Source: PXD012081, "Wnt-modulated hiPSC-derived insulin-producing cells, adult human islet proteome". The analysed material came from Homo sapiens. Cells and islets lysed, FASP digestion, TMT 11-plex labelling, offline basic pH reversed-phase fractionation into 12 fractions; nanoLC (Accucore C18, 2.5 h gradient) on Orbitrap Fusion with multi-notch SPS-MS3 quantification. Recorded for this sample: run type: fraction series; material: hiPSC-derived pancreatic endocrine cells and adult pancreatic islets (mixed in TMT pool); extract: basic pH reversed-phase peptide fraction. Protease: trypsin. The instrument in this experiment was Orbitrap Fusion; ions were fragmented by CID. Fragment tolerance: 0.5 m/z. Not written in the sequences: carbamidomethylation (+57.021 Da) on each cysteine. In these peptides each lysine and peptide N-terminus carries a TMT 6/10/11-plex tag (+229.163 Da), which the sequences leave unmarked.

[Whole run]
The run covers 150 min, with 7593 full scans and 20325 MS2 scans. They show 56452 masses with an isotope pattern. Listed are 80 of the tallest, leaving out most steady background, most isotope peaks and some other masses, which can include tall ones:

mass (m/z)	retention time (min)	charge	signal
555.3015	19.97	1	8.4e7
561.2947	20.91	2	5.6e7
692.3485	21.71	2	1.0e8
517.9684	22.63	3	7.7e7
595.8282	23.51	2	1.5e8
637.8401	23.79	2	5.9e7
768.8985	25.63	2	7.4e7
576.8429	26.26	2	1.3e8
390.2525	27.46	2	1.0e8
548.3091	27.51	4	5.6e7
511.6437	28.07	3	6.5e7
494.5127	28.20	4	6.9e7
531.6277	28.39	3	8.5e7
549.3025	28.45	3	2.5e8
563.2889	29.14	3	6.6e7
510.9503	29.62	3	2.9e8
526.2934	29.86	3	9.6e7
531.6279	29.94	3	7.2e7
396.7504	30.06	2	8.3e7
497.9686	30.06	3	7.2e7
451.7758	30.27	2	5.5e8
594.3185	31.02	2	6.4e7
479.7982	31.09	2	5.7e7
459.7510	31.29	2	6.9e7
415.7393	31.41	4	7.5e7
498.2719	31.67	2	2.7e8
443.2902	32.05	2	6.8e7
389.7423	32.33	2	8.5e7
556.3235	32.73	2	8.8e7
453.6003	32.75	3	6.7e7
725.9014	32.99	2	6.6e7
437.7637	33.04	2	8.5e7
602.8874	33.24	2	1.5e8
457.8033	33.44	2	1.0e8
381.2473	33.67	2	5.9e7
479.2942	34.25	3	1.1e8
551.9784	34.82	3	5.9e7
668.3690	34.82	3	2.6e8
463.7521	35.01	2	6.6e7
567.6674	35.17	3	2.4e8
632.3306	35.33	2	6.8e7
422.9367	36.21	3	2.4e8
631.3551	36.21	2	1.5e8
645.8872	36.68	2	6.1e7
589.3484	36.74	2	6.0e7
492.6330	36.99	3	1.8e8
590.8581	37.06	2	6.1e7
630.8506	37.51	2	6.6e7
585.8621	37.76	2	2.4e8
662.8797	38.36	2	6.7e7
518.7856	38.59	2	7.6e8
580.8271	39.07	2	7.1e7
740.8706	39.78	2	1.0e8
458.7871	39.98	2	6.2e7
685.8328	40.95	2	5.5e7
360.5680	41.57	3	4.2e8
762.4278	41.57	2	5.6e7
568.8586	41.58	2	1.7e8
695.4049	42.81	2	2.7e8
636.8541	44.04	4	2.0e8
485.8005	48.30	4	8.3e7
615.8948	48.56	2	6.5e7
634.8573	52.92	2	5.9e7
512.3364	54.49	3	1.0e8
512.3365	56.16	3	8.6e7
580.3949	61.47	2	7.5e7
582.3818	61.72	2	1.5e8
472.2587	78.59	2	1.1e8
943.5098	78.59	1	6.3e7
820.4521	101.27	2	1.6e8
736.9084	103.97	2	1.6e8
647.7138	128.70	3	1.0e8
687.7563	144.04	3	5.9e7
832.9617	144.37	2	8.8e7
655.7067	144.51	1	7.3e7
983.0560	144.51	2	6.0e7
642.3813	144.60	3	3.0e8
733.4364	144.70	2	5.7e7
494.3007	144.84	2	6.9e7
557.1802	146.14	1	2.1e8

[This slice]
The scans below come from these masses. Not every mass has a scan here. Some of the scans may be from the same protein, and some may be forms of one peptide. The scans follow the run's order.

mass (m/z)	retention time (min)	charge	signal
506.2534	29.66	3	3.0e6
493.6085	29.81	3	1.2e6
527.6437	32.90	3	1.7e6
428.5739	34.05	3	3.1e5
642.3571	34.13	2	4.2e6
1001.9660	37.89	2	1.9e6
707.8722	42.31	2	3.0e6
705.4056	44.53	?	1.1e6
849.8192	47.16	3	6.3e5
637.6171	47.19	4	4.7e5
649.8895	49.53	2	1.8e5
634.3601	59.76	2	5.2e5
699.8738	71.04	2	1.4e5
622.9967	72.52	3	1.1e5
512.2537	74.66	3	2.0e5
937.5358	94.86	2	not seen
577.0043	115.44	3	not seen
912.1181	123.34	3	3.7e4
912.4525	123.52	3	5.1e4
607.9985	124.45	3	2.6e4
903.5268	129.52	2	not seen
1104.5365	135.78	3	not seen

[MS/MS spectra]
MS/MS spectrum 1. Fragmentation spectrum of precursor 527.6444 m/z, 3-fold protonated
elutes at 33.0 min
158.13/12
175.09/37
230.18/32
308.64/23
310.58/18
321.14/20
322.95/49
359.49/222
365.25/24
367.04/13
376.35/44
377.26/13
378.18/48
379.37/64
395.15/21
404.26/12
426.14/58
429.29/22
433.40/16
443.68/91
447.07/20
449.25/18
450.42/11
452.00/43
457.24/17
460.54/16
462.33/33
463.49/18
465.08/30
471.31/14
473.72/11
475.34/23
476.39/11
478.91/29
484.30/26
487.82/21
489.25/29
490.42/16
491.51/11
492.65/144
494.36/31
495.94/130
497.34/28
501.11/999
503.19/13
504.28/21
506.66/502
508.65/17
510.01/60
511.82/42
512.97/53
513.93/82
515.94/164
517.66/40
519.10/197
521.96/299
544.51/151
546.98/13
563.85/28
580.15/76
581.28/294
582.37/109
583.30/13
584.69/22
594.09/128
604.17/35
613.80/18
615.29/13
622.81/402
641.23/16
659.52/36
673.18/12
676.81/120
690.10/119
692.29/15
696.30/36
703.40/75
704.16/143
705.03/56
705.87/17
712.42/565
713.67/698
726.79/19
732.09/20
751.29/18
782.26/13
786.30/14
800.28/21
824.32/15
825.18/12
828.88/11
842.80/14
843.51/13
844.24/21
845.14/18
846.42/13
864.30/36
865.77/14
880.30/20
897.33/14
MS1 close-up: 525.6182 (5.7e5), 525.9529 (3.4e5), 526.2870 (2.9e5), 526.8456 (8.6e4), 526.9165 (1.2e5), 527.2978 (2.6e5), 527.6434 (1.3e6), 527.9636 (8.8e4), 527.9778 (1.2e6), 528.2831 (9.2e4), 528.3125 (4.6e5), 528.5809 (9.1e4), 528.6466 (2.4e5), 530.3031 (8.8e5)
Peaks accounted for: y1+ +R = 175.09, y3+ +GY = 395.15, y4+ +V = 494.36, y5+ +S = 581.28, y6+ +D = 696.30, b4++ = 443.68, b5++ +D = 501.11, b6++ +S = 544.51, b7++ +V = 594.09, b8++ +G = 622.81, b9++ +Y = 704.16, y3-NH3+ = 378.18, prec-H2O+++ = 521.96, y5+ isotope = 582.37
Candidates:
#1 GKLQDSVGYR	0.99
Source protein: Microsomal triglyceride transfer protein large subunit (MTTP, P55157)

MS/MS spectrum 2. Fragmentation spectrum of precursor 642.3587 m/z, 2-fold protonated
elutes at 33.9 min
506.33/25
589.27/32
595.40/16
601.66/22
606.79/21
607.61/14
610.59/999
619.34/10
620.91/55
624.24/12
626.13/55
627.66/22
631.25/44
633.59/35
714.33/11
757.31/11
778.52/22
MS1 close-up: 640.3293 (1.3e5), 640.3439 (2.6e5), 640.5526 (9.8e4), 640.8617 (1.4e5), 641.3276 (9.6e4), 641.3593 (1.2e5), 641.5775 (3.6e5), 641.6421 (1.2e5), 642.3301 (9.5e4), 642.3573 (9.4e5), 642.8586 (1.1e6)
Peaks accounted for: y5+ = 778.52, b2+ +FE = 506.33, prec-H2O++ = 633.59
Candidates:
#1 FEM[Oxidation]PASK	0.90
Source protein: Microsomal triglyceride transfer protein large subunit (MTTP, P55157)

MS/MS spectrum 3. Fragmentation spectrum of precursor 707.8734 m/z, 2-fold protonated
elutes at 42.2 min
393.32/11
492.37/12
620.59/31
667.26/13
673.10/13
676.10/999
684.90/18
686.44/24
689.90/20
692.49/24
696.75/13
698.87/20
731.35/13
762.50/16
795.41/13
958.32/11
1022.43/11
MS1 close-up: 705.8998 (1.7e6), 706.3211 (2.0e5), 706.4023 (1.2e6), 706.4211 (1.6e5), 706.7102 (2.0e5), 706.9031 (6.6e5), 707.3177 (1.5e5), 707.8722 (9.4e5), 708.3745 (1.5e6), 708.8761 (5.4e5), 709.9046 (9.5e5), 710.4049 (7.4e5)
Peaks accounted for: b2+ +YV = 492.37, b3+ +Q = 620.59
Candidates:
#1 YVQPM[Oxidation]ASFAR	0.90
Source protein: Transcription elongation factor SPT6 (SUPT6H, Q7KZ85)

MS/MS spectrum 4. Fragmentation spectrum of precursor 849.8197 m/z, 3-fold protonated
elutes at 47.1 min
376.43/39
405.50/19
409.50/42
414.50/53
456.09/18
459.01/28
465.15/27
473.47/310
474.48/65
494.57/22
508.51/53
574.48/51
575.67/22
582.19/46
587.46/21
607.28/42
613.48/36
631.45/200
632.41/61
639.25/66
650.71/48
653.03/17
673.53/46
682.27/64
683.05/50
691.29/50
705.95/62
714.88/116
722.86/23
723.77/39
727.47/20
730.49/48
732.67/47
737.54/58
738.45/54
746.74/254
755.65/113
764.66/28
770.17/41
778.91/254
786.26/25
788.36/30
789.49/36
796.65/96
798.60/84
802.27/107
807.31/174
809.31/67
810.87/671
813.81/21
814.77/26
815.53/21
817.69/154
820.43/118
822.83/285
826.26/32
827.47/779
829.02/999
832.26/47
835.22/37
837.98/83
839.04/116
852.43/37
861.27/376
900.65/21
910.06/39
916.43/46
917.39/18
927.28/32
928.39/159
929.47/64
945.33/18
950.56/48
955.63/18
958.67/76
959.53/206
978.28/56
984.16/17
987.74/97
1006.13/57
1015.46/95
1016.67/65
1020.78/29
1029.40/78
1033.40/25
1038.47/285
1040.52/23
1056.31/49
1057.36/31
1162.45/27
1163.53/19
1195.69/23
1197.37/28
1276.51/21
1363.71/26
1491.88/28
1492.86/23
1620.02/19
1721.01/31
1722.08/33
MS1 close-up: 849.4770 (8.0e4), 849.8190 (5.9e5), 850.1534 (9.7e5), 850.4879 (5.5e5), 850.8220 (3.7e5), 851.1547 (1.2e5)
Peaks accounted for: y1+ +K = 376.43, y2+ +P = 473.47, y3+ +T = 574.48, y4+ +G = 631.45, y5+ +V = 730.49, y6+ +P = 827.47, y7+ +T = 928.39, b1+ +K = 587.46, b3+ +TE = 817.69, b5+ +VV = 1015.46, b8+ +M[Oxidation]NS = 1363.71, b9+ +Q = 1491.88, b9++ = 746.74, b10+ +Q = 1620.02, b10++ = 810.87, b11+ +T = 1721.01, b11++ = 861.27, b14++ +PVG = 987.74, y4-H2O+ = 613.48, y13-H2O++ = 807.31, b10-NH3++ = 802.27, a3+ = 789.49, b15++ or y8-H2O+ = 1038.47, y2+ isotope = 474.48, y3+ isotope = 575.67, y4+ isotope = 632.41, y7+ isotope = 929.47, b9+ isotope = 1492.86, b11+ isotope = 1722.08
Candidates:
#1 KTEVVM[Oxidation]NSQQTPVGTPK	0.99
Source protein: Paralemmin-1 (PALM, O75781)

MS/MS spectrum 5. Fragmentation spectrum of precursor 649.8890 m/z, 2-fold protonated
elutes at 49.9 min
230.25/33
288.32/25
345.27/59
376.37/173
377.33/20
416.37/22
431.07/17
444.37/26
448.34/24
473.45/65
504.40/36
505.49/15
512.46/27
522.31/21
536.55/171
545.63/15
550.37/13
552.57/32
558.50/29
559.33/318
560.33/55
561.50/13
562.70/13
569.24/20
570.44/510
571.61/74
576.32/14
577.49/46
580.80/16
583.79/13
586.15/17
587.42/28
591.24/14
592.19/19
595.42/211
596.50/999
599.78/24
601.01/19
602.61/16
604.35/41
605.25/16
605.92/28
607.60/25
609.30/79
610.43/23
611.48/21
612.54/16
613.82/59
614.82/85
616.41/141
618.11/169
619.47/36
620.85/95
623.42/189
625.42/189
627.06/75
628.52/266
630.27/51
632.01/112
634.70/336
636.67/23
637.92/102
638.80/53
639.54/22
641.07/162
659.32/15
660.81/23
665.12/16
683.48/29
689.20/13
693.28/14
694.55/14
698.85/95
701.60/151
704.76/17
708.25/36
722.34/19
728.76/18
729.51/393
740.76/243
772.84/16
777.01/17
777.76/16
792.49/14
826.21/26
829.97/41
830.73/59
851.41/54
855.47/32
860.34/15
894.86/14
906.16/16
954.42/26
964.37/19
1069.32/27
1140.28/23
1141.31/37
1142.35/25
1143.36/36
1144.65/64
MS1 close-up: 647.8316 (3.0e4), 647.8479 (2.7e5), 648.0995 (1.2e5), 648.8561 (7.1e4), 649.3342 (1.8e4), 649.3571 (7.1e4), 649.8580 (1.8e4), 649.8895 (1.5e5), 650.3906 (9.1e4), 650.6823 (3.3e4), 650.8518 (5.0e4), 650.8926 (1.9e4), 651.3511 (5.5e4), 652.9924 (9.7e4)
Peaks accounted for: y1+ +K = 376.37, y2+ +P = 473.45, y3+ +P = 570.44, y4+ +L = 683.48, y5+ +G = 740.76, b1+ +D = 345.27, b2+ +V = 444.37, b3+ +D = 559.33, b4+ +G = 616.41, b5+ +L = 729.51, a2+ = 416.37, prec-H2O++ = 641.07, y1+ isotope = 377.33, b3+ isotope = 560.33, y3+ isotope = 571.61
Candidates:
#1 DVDGLPPK	0.99
Source protein: Striatin-4 (STRN4, Q9NRL3)

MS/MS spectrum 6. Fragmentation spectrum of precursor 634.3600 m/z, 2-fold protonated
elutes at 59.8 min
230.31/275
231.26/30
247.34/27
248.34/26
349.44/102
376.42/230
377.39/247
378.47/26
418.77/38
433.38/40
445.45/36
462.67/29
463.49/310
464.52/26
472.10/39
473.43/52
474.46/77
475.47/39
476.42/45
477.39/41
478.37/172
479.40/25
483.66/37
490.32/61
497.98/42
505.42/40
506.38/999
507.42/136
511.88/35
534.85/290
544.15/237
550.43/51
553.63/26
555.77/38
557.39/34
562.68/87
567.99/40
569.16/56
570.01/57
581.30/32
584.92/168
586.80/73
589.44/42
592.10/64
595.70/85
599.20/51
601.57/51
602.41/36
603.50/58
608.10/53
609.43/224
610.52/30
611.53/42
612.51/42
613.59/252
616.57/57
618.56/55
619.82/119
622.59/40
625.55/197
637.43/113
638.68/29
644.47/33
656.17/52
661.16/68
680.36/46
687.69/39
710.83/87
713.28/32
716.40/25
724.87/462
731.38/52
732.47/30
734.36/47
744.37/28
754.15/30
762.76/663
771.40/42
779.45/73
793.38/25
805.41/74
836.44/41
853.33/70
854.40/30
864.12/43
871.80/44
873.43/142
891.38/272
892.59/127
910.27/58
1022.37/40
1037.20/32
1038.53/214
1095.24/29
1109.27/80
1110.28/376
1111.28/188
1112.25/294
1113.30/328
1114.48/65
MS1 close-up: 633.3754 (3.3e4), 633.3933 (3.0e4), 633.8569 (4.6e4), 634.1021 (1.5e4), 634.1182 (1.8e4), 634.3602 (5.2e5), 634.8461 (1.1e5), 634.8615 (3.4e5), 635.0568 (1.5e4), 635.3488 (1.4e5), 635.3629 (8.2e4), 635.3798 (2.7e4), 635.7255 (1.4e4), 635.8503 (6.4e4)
Peaks accounted for: y1+ +K = 376.42, y2+ +S = 463.49, y5+ +MPA = 762.76, b1+ +F = 377.39, b2+ +E = 506.38, b3+ +M = 637.43, b6+ +PAS = 892.59, y2-H2O+ = 445.45, y4-H2O+ = 613.59, b4-H2O+ = 716.40, a1+ = 349.44, a2+ = 478.37, a3+ = 609.43, prec-H2O++ = 625.55, b1+ isotope = 378.47, y2+ isotope = 464.52, b2+ isotope = 507.42
Candidates:
#1 FEMPASK	0.98
Source protein: Microsomal triglyceride transfer protein large subunit (MTTP, P55157)

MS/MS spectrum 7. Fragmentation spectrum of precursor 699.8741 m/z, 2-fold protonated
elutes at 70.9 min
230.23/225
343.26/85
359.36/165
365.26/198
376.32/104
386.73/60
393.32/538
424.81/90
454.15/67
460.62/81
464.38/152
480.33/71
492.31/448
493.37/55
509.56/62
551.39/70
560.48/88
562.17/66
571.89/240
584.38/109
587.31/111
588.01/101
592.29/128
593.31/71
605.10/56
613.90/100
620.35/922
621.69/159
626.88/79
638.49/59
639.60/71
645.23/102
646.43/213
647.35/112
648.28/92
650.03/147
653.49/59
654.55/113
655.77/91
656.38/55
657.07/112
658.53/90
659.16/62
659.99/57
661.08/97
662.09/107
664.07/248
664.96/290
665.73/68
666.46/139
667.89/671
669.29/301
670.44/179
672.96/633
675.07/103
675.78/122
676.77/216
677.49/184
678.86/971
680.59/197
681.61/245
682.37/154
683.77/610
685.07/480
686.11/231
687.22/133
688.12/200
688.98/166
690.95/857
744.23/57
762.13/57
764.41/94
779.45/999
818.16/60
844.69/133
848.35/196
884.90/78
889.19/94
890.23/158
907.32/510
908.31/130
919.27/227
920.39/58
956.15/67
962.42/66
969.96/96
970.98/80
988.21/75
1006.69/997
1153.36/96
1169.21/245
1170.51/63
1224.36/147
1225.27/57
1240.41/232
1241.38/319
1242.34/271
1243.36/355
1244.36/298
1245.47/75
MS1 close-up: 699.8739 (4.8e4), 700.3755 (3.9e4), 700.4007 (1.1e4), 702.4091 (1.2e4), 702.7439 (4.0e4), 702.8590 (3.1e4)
Peaks accounted for: y4+ = 480.33, y5+ +A = 551.39, y7+ +PM = 779.45, y8+ +Q = 907.32, y9+ +V = 1006.69, b2+ +YV = 492.31, b3+ +Q = 620.35, b5+ +PM = 848.35, y3-NH3+ = 376.32, a1+ = 365.26, a2+ = 464.38, a3+ = 592.29, y3+ or b1+ = 393.32, prec-H2O++ = 690.95, b2+ isotope = 493.37, y8+ isotope = 908.31
Candidates:
#1 YVQPMASFAR	0.99
Source protein: Transcription elongation factor SPT6 (SUPT6H, Q7KZ85)

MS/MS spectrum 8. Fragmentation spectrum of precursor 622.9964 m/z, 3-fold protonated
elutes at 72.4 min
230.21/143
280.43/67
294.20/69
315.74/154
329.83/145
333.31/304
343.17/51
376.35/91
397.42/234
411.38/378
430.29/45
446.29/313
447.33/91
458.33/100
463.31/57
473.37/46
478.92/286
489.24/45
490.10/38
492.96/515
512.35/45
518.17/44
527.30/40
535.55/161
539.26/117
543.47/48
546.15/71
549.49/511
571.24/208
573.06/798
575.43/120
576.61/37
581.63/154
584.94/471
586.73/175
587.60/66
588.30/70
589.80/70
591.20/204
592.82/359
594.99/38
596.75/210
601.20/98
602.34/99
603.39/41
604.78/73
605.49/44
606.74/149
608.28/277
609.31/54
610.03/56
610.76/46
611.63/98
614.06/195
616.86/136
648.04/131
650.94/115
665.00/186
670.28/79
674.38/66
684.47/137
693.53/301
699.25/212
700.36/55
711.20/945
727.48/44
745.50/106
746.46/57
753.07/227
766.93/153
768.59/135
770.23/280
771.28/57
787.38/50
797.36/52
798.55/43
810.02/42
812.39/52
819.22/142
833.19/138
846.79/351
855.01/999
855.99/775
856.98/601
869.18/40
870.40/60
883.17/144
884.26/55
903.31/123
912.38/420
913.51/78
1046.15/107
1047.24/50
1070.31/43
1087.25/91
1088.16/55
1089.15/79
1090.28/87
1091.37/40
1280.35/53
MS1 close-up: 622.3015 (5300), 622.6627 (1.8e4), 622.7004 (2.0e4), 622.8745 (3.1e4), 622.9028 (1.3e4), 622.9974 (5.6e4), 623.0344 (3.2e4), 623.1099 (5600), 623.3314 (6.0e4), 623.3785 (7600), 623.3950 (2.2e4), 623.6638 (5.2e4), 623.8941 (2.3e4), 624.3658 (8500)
Peaks accounted for: y4+ = 539.26, y5+ +C = 699.25, y6+ +A = 770.23, y9++ +YYL = 605.49, b2++ +KA = 329.83, b3++ +Y = 411.38, b4++ +Y = 492.96, b5++ +L = 549.49, b6++ +A = 584.94, b7++ +C = 665.00, b8++ +G = 693.53, b9++ +F = 766.93, b10++ +C = 846.79, b8-H2O++ = 684.47, y5+ isotope = 700.36, y6+ isotope = 771.28
Candidates:
#1 KAYYLACGFCR	0.99
Source protein: Dynactin subunit 4 (DCTN4, Q9UJW0)

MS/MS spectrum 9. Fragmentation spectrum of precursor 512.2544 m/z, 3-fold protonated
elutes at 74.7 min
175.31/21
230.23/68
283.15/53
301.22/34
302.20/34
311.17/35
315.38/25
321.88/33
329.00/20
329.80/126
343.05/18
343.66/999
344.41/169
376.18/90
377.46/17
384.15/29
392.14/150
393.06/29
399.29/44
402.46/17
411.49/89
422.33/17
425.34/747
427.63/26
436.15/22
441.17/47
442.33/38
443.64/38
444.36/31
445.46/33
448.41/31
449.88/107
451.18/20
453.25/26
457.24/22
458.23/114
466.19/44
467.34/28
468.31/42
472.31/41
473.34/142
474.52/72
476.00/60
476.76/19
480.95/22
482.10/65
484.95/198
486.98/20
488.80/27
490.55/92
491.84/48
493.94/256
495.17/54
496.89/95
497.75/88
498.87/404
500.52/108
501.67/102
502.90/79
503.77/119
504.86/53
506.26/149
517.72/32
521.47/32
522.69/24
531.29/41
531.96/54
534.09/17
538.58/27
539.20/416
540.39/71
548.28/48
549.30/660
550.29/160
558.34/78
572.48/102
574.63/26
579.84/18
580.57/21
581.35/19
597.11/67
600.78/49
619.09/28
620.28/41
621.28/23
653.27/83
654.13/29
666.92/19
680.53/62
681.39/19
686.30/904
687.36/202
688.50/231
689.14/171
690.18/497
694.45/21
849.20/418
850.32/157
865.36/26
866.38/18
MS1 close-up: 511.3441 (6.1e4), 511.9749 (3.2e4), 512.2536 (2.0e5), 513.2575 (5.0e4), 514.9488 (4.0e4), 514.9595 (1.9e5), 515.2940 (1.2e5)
Peaks accounted for: y3+ +GCR = 392.14, y4+ +F = 539.20, y6+ +YF = 849.20, y7++ +H = 493.94, y7+++ = 329.80, b3+ +GYV = 549.30, b6++ +HYF = 498.87, b7++ +F = 572.48, b8++ +G = 600.78, b3-H2O+ = 531.29, y5++ or b4++ = 343.66, b5++ or y6++ = 425.34, y5+ or b4+ = 686.30, prec-H2O+++ = 506.26, y3+ isotope = 393.06, y4+ isotope = 540.39, b3+ isotope = 550.29, y6+ isotope = 850.32
Candidates:
#1 GYVHYFFGCR	0.99
Source protein: Sulfhydryl oxidase 1 (QSOX1, O00391)

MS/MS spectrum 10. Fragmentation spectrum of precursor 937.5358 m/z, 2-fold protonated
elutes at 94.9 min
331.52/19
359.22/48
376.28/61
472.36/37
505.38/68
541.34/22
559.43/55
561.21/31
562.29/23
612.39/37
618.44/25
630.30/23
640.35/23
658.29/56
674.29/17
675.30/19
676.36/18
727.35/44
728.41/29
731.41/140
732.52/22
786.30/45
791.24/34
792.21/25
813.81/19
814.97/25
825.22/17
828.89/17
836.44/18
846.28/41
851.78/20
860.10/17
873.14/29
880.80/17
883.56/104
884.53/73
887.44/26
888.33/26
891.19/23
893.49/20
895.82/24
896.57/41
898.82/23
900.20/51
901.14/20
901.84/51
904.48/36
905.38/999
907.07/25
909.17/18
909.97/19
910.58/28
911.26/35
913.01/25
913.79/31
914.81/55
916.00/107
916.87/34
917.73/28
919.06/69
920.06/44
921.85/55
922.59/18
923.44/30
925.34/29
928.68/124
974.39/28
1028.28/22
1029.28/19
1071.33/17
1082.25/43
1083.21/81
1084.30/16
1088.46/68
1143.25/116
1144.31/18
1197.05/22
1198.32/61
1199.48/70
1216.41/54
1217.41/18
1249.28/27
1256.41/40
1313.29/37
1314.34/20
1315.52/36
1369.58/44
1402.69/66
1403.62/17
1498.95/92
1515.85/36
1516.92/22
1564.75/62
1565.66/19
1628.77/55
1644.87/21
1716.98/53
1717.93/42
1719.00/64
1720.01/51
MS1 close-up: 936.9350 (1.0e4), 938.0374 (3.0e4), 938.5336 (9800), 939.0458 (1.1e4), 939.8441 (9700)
Peaks accounted for: y1+ +K = 376.28, y2+ +E = 505.38, y3+ +I = 618.44, y4+ +L = 731.41, y6+ +QD = 974.39, y7+ +N = 1088.46, y10+ +SVQ = 1402.69, y11+ +L = 1515.85, b2+ +EL = 472.36, b3+ +S = 559.43, b4+ +V = 658.29, b5+ +Q = 786.30, b8+ +NQD = 1143.25, b10+ +LI = 1369.58, y8-NH3+ = 1199.48, b3-H2O+ = 541.34, b4-H2O+ = 640.35, b6-NH3+ = 883.56, a4+ = 630.30, b11+ or y11-NH3+ = 1498.95, prec-H2O++ = 928.68, y4+ isotope = 732.52, b6-NH3+ isotope = 884.53, b8+ isotope = 1144.31, y10+ isotope = 1403.62, y11+ isotope = 1516.92
Candidates:
#1 ELSVQNQDLIEK	0.99
Source protein: Centrosomal protein of 85 kDa (CEP85, Q6P2H3)

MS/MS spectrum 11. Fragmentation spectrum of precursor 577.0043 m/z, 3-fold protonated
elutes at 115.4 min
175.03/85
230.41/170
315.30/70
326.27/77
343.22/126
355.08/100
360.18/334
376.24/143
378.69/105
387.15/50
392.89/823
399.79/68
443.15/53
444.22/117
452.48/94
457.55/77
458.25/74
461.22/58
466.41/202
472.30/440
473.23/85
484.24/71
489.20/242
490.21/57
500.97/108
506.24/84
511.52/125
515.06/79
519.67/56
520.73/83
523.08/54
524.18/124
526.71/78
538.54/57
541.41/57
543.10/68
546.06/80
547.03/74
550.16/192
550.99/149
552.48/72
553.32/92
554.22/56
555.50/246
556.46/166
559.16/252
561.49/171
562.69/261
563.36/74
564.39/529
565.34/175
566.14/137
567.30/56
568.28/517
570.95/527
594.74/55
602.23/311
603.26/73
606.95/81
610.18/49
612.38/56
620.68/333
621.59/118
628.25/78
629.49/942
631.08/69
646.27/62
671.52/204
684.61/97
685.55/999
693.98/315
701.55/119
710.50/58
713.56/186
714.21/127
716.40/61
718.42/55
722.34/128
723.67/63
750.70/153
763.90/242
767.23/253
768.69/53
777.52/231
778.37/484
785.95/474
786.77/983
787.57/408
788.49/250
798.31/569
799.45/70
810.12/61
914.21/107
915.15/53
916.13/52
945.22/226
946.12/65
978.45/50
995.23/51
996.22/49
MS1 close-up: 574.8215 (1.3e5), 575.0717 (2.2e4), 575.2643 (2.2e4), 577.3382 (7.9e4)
Peaks accounted for: y1+ +R = 175.03, y3+ +GQ = 360.18, y4+ +E = 489.20, y5+ +L = 602.23, y7+ +PV = 798.31, y7++ = 399.79, y11++ = 629.49, y12++ +E = 693.98, b1+ +I = 343.22, b2+ +E = 472.30, b4+ +VG = 628.25, b5++ +R = 392.89, b6++ +F = 466.41, b8++ +PV = 564.39, b9++ +L = 620.68, b10++ +E = 685.55, b11++ +G = 714.21, b12++ +Q = 778.37, b3-H2O+ = 553.32, a2+ = 444.22, y4+ isotope = 490.21, y5+ isotope = 603.26, y7+ isotope = 799.45
Candidates:
#1 IEVGRFPVLEGQR	0.99
Source protein: Sulfhydryl oxidase 1 (QSOX1, O00391)

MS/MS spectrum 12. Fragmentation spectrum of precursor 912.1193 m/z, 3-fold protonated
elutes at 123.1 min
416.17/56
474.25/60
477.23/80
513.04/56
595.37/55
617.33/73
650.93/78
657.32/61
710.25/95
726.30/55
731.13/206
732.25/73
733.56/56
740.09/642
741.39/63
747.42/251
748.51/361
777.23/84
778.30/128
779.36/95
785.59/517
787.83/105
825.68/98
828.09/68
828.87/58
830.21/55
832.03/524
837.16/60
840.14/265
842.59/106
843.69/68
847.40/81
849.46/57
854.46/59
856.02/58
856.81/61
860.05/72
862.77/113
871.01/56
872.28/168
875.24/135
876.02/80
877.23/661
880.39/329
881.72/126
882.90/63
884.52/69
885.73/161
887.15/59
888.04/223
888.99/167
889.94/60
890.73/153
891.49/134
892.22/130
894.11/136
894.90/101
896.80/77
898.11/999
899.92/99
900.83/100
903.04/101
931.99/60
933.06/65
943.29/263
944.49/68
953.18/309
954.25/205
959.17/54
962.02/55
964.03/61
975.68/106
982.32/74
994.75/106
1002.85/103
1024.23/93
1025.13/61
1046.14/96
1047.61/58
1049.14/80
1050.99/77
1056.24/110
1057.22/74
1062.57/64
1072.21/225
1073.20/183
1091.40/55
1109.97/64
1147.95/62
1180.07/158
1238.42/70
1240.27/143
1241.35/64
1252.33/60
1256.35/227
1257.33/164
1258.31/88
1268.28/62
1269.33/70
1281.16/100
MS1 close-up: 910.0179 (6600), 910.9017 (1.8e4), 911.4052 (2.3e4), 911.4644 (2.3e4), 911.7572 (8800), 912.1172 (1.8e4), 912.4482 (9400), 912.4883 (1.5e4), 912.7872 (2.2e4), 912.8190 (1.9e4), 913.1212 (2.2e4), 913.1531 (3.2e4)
Peaks accounted for: y10+ = 953.18, y10++ = 477.23, y11+ +A = 1024.23, y15++ = 740.09, y17++ +PS = 832.03, y20++ +PDL = 994.75, b7+ = 959.17, b8+ +L = 1072.21, b10+ +PS = 1256.35, b10-H2O+ = 1238.42, y10+ isotope = 954.25, y11+ isotope = 1025.13, b8+ isotope = 1073.20, b10+ isotope = 1257.33
Candidates:
#1 AAEM[Oxidation]VPDLPSPPMEAPAPASNPSGR	0.80
#2 AAEMVPDLPSPPM[Oxidation]EAPAPASNPSGR	0.05
These differ only in where the modification sits.
Source protein: TOM1-like protein 2 (TOM1L2, Q6ZVM7)

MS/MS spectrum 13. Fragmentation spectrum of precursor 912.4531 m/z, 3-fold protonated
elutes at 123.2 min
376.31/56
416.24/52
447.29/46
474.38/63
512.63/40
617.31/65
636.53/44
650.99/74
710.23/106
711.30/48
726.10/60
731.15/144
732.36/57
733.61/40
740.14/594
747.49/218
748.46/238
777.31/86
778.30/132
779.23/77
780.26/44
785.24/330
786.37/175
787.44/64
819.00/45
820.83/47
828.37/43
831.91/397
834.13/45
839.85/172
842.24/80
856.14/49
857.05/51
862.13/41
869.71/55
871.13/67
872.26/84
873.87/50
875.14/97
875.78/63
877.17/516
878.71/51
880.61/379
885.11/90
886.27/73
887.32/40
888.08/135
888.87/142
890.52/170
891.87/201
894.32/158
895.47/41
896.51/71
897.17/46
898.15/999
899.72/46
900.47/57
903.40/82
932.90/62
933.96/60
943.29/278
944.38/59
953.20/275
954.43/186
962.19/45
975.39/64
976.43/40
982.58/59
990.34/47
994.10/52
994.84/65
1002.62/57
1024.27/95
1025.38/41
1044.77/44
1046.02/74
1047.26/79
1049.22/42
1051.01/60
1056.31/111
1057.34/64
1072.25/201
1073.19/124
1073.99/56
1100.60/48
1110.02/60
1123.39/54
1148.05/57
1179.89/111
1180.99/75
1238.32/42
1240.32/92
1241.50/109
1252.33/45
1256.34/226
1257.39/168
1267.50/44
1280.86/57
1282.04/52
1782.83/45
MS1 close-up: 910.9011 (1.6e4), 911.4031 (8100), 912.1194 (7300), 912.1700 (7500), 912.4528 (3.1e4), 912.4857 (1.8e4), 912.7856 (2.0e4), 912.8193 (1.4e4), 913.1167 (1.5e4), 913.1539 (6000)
Peaks accounted for: y8+ = 785.24, y9+ +A = 856.14, y10+ +P = 953.20, y11+ +A = 1024.27, y15++ = 740.14, y17++ +PS = 831.91, y18++ +L = 888.87, b8+ = 1072.25, b10+ +PS = 1256.34, b15++ = 891.87, b17++ +PA = 975.39, b10-H2O+ = 1238.32, y15-NH3++ or y15-H2O++ = 731.15, y8+ isotope = 786.37, y11+ isotope = 1025.38, b8+ isotope = 1073.19, b10+ isotope = 1257.39
Candidates:
#1 AAEM[Oxidation]VPDLPSPPMEAPAPASNPSGR selected as M+1	0.35
#2 AAEMVPDLP[Oxidation]SPPMEAPAPASNPSGR selected as M+1	0.20
#3 AAEMVPDLPSPPM[Oxidation]EAPAPASNPSGR selected as M+1	0.15
#4 AAEMVPDLPSPP[Oxidation]MEAPAPASNPSGR selected as M+1	0.05
These differ only in where the modification sits.
Source protein: TOM1-like protein 2 (TOM1L2, Q6ZVM7), if the peptide is right

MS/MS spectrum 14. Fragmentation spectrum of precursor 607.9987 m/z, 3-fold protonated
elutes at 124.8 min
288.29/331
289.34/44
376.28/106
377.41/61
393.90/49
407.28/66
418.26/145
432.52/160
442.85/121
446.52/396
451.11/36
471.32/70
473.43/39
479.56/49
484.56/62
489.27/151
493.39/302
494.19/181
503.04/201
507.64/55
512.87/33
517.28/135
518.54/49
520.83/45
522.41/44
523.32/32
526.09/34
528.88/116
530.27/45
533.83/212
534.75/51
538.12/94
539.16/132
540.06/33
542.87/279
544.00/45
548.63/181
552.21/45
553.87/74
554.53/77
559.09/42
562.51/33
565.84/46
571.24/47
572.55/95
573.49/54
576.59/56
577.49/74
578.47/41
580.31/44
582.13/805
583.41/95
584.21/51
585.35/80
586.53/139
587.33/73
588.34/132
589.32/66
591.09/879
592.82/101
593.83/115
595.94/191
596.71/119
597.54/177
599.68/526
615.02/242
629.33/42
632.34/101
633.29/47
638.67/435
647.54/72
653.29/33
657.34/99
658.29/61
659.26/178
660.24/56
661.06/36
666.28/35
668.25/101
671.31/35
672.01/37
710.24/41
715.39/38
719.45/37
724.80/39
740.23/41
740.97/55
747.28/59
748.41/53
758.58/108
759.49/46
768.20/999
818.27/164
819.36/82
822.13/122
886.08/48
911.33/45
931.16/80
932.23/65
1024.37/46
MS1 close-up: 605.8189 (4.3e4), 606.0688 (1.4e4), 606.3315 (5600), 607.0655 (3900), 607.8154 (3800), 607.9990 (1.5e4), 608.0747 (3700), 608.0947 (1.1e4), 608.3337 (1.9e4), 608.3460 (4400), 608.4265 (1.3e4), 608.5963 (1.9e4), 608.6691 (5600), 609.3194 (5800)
Peaks accounted for: y2+ +LR = 288.29, y6+ = 632.34, y7+ +N[Deamidated] = 747.28, y8+ +A = 818.27, y11++ +PHL = 583.41, b3+ +LGA = 471.32, b4+ +W = 657.34, b6++ +PH = 446.52, b7++ +L = 503.04, b9++ +AN[Deamidated] = 595.94, b13++ = 768.20, y6+ isotope = 633.29, y8+ isotope = 819.36
Candidates:
#1 LGAWPHLAN[Deamidated]GTADLR	0.95
Source protein: Neurobeachin-like protein 2 (NBEAL2, Q6ZNJ1)

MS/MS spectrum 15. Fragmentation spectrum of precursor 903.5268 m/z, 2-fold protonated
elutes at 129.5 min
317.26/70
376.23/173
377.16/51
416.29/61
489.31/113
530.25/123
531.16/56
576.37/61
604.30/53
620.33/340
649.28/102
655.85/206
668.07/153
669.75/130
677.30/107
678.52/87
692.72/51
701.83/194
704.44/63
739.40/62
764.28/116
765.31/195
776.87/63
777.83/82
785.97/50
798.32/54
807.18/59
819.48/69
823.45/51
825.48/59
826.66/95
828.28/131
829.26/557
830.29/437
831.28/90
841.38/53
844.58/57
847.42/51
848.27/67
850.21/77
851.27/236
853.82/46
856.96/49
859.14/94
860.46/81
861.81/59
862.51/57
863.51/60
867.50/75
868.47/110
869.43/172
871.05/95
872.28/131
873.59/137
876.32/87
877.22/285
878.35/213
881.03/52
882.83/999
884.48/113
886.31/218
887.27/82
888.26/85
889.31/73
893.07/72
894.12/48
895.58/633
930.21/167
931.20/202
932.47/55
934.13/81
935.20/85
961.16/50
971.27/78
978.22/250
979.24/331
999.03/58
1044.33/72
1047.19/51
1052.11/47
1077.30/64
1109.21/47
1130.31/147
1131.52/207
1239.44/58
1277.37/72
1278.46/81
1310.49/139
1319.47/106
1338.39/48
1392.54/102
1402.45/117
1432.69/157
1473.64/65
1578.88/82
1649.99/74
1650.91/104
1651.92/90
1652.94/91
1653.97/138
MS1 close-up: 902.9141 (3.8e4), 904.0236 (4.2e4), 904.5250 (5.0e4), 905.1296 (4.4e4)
Peaks accounted for: nothing assigned
Candidates: no confident match

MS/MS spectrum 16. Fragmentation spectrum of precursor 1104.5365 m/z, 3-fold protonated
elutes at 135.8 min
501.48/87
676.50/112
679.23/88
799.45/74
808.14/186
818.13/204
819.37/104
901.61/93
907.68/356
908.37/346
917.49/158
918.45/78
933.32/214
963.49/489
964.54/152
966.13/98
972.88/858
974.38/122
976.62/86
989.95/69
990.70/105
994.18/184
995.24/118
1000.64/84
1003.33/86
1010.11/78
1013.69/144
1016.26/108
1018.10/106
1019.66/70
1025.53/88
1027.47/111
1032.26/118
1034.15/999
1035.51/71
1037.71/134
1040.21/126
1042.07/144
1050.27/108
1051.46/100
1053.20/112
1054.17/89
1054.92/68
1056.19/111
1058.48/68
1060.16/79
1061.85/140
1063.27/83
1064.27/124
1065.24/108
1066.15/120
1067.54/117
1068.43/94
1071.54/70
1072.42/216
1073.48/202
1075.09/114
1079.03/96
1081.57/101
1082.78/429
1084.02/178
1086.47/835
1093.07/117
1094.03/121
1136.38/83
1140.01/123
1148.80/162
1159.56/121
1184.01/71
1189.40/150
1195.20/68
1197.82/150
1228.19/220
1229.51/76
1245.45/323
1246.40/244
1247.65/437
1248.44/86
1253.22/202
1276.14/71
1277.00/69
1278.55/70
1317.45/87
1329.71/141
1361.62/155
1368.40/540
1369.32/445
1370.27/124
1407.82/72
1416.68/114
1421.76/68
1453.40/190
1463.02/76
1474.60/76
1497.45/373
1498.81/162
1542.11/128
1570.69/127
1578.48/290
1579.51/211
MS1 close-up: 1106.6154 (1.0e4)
Peaks accounted for: y8+ = 818.13, y9+ +V = 917.49, y10+ +V = 1016.26, y12+ +QT = 1245.45, y15++ +PKD = 907.68, y16++ +E = 972.88, y19++ +VCD = 1159.56, b3+ +CCE = 679.23, b4+ +E = 808.14, b5+ +W = 994.18, b7+ +VC = 1253.22, b8+ +D = 1368.40, b9+ +E = 1497.45, b12++ +PKD = 1034.15, b15++ +QTV = 1197.82, b16++ +V = 1247.65, b17++ +G = 1276.14, b20++ +PAL = 1416.68, y16-H2O++ = 963.49, y9+ isotope = 918.45, b5+ isotope = 995.24, y12+ isotope = 1246.40, b8+ isotope = 1369.32
Candidates:
#1 CCEEWVCDEPKDQTVVGPALAAYR	0.99
Source protein: CCN family member 2 (CCN2, P29279)

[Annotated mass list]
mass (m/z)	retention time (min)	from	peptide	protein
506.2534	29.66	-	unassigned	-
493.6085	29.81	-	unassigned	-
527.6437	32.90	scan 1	GKLQDSVGYR	MTTP
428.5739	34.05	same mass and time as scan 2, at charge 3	FEM[Oxidation]PASK	MTTP
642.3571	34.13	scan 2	FEM[Oxidation]PASK	MTTP
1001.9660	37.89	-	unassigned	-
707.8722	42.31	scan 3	YVQPM[Oxidation]ASFAR	SUPT6H
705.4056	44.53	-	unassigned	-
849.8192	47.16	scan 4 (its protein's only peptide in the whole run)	KTEVVM[Oxidation]NSQQTPVGTPK	PALM (rests on one peptide)
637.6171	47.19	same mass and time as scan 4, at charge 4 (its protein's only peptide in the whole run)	KTEVVM[Oxidation]NSQQTPVGTPK	PALM (rests on one peptide)
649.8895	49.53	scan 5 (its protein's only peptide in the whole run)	DVDGLPPK	STRN4 (rests on one peptide)
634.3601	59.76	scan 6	FEMPASK	MTTP
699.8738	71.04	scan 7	YVQPMASFAR	SUPT6H
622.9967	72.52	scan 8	KAYYLACGFCR	DCTN4
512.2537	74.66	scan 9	GYVHYFFGCR	QSOX1
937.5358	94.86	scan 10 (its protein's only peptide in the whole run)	ELSVQNQDLIEK	CEP85 (rests on one peptide)
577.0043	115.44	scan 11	IEVGRFPVLEGQR	QSOX1
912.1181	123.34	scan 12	AAEM[Oxidation]VPDLPSPPMEAPAPASNPSGR (site uncertain)	TOM1L2
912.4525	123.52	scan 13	AAEM[Oxidation]VPDLPSPPMEAPAPASNPSGR selected as M+1 (only a guess)	TOM1L2, if the peptide is right
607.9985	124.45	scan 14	LGAWPHLAN[Deamidated]GTADLR	NBEAL2
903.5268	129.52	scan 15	unassigned	-
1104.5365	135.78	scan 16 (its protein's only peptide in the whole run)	CCEEWVCDEPKDQTVVGPALAAYR	CCN2 (rests on one peptide)

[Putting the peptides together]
- Scans 1, 2 and 6: 2 peptides of Microsomal triglyceride transfer protein large subunit (MTTP, P55157). These scans cover residues 49-58 and 585-591 of its 894 residues.
- Scans 9 and 11: 2 peptides of Sulfhydryl oxidase 1 (QSOX1, O00391). These scans cover residues 314-326 and 441-450 of its 747 residues.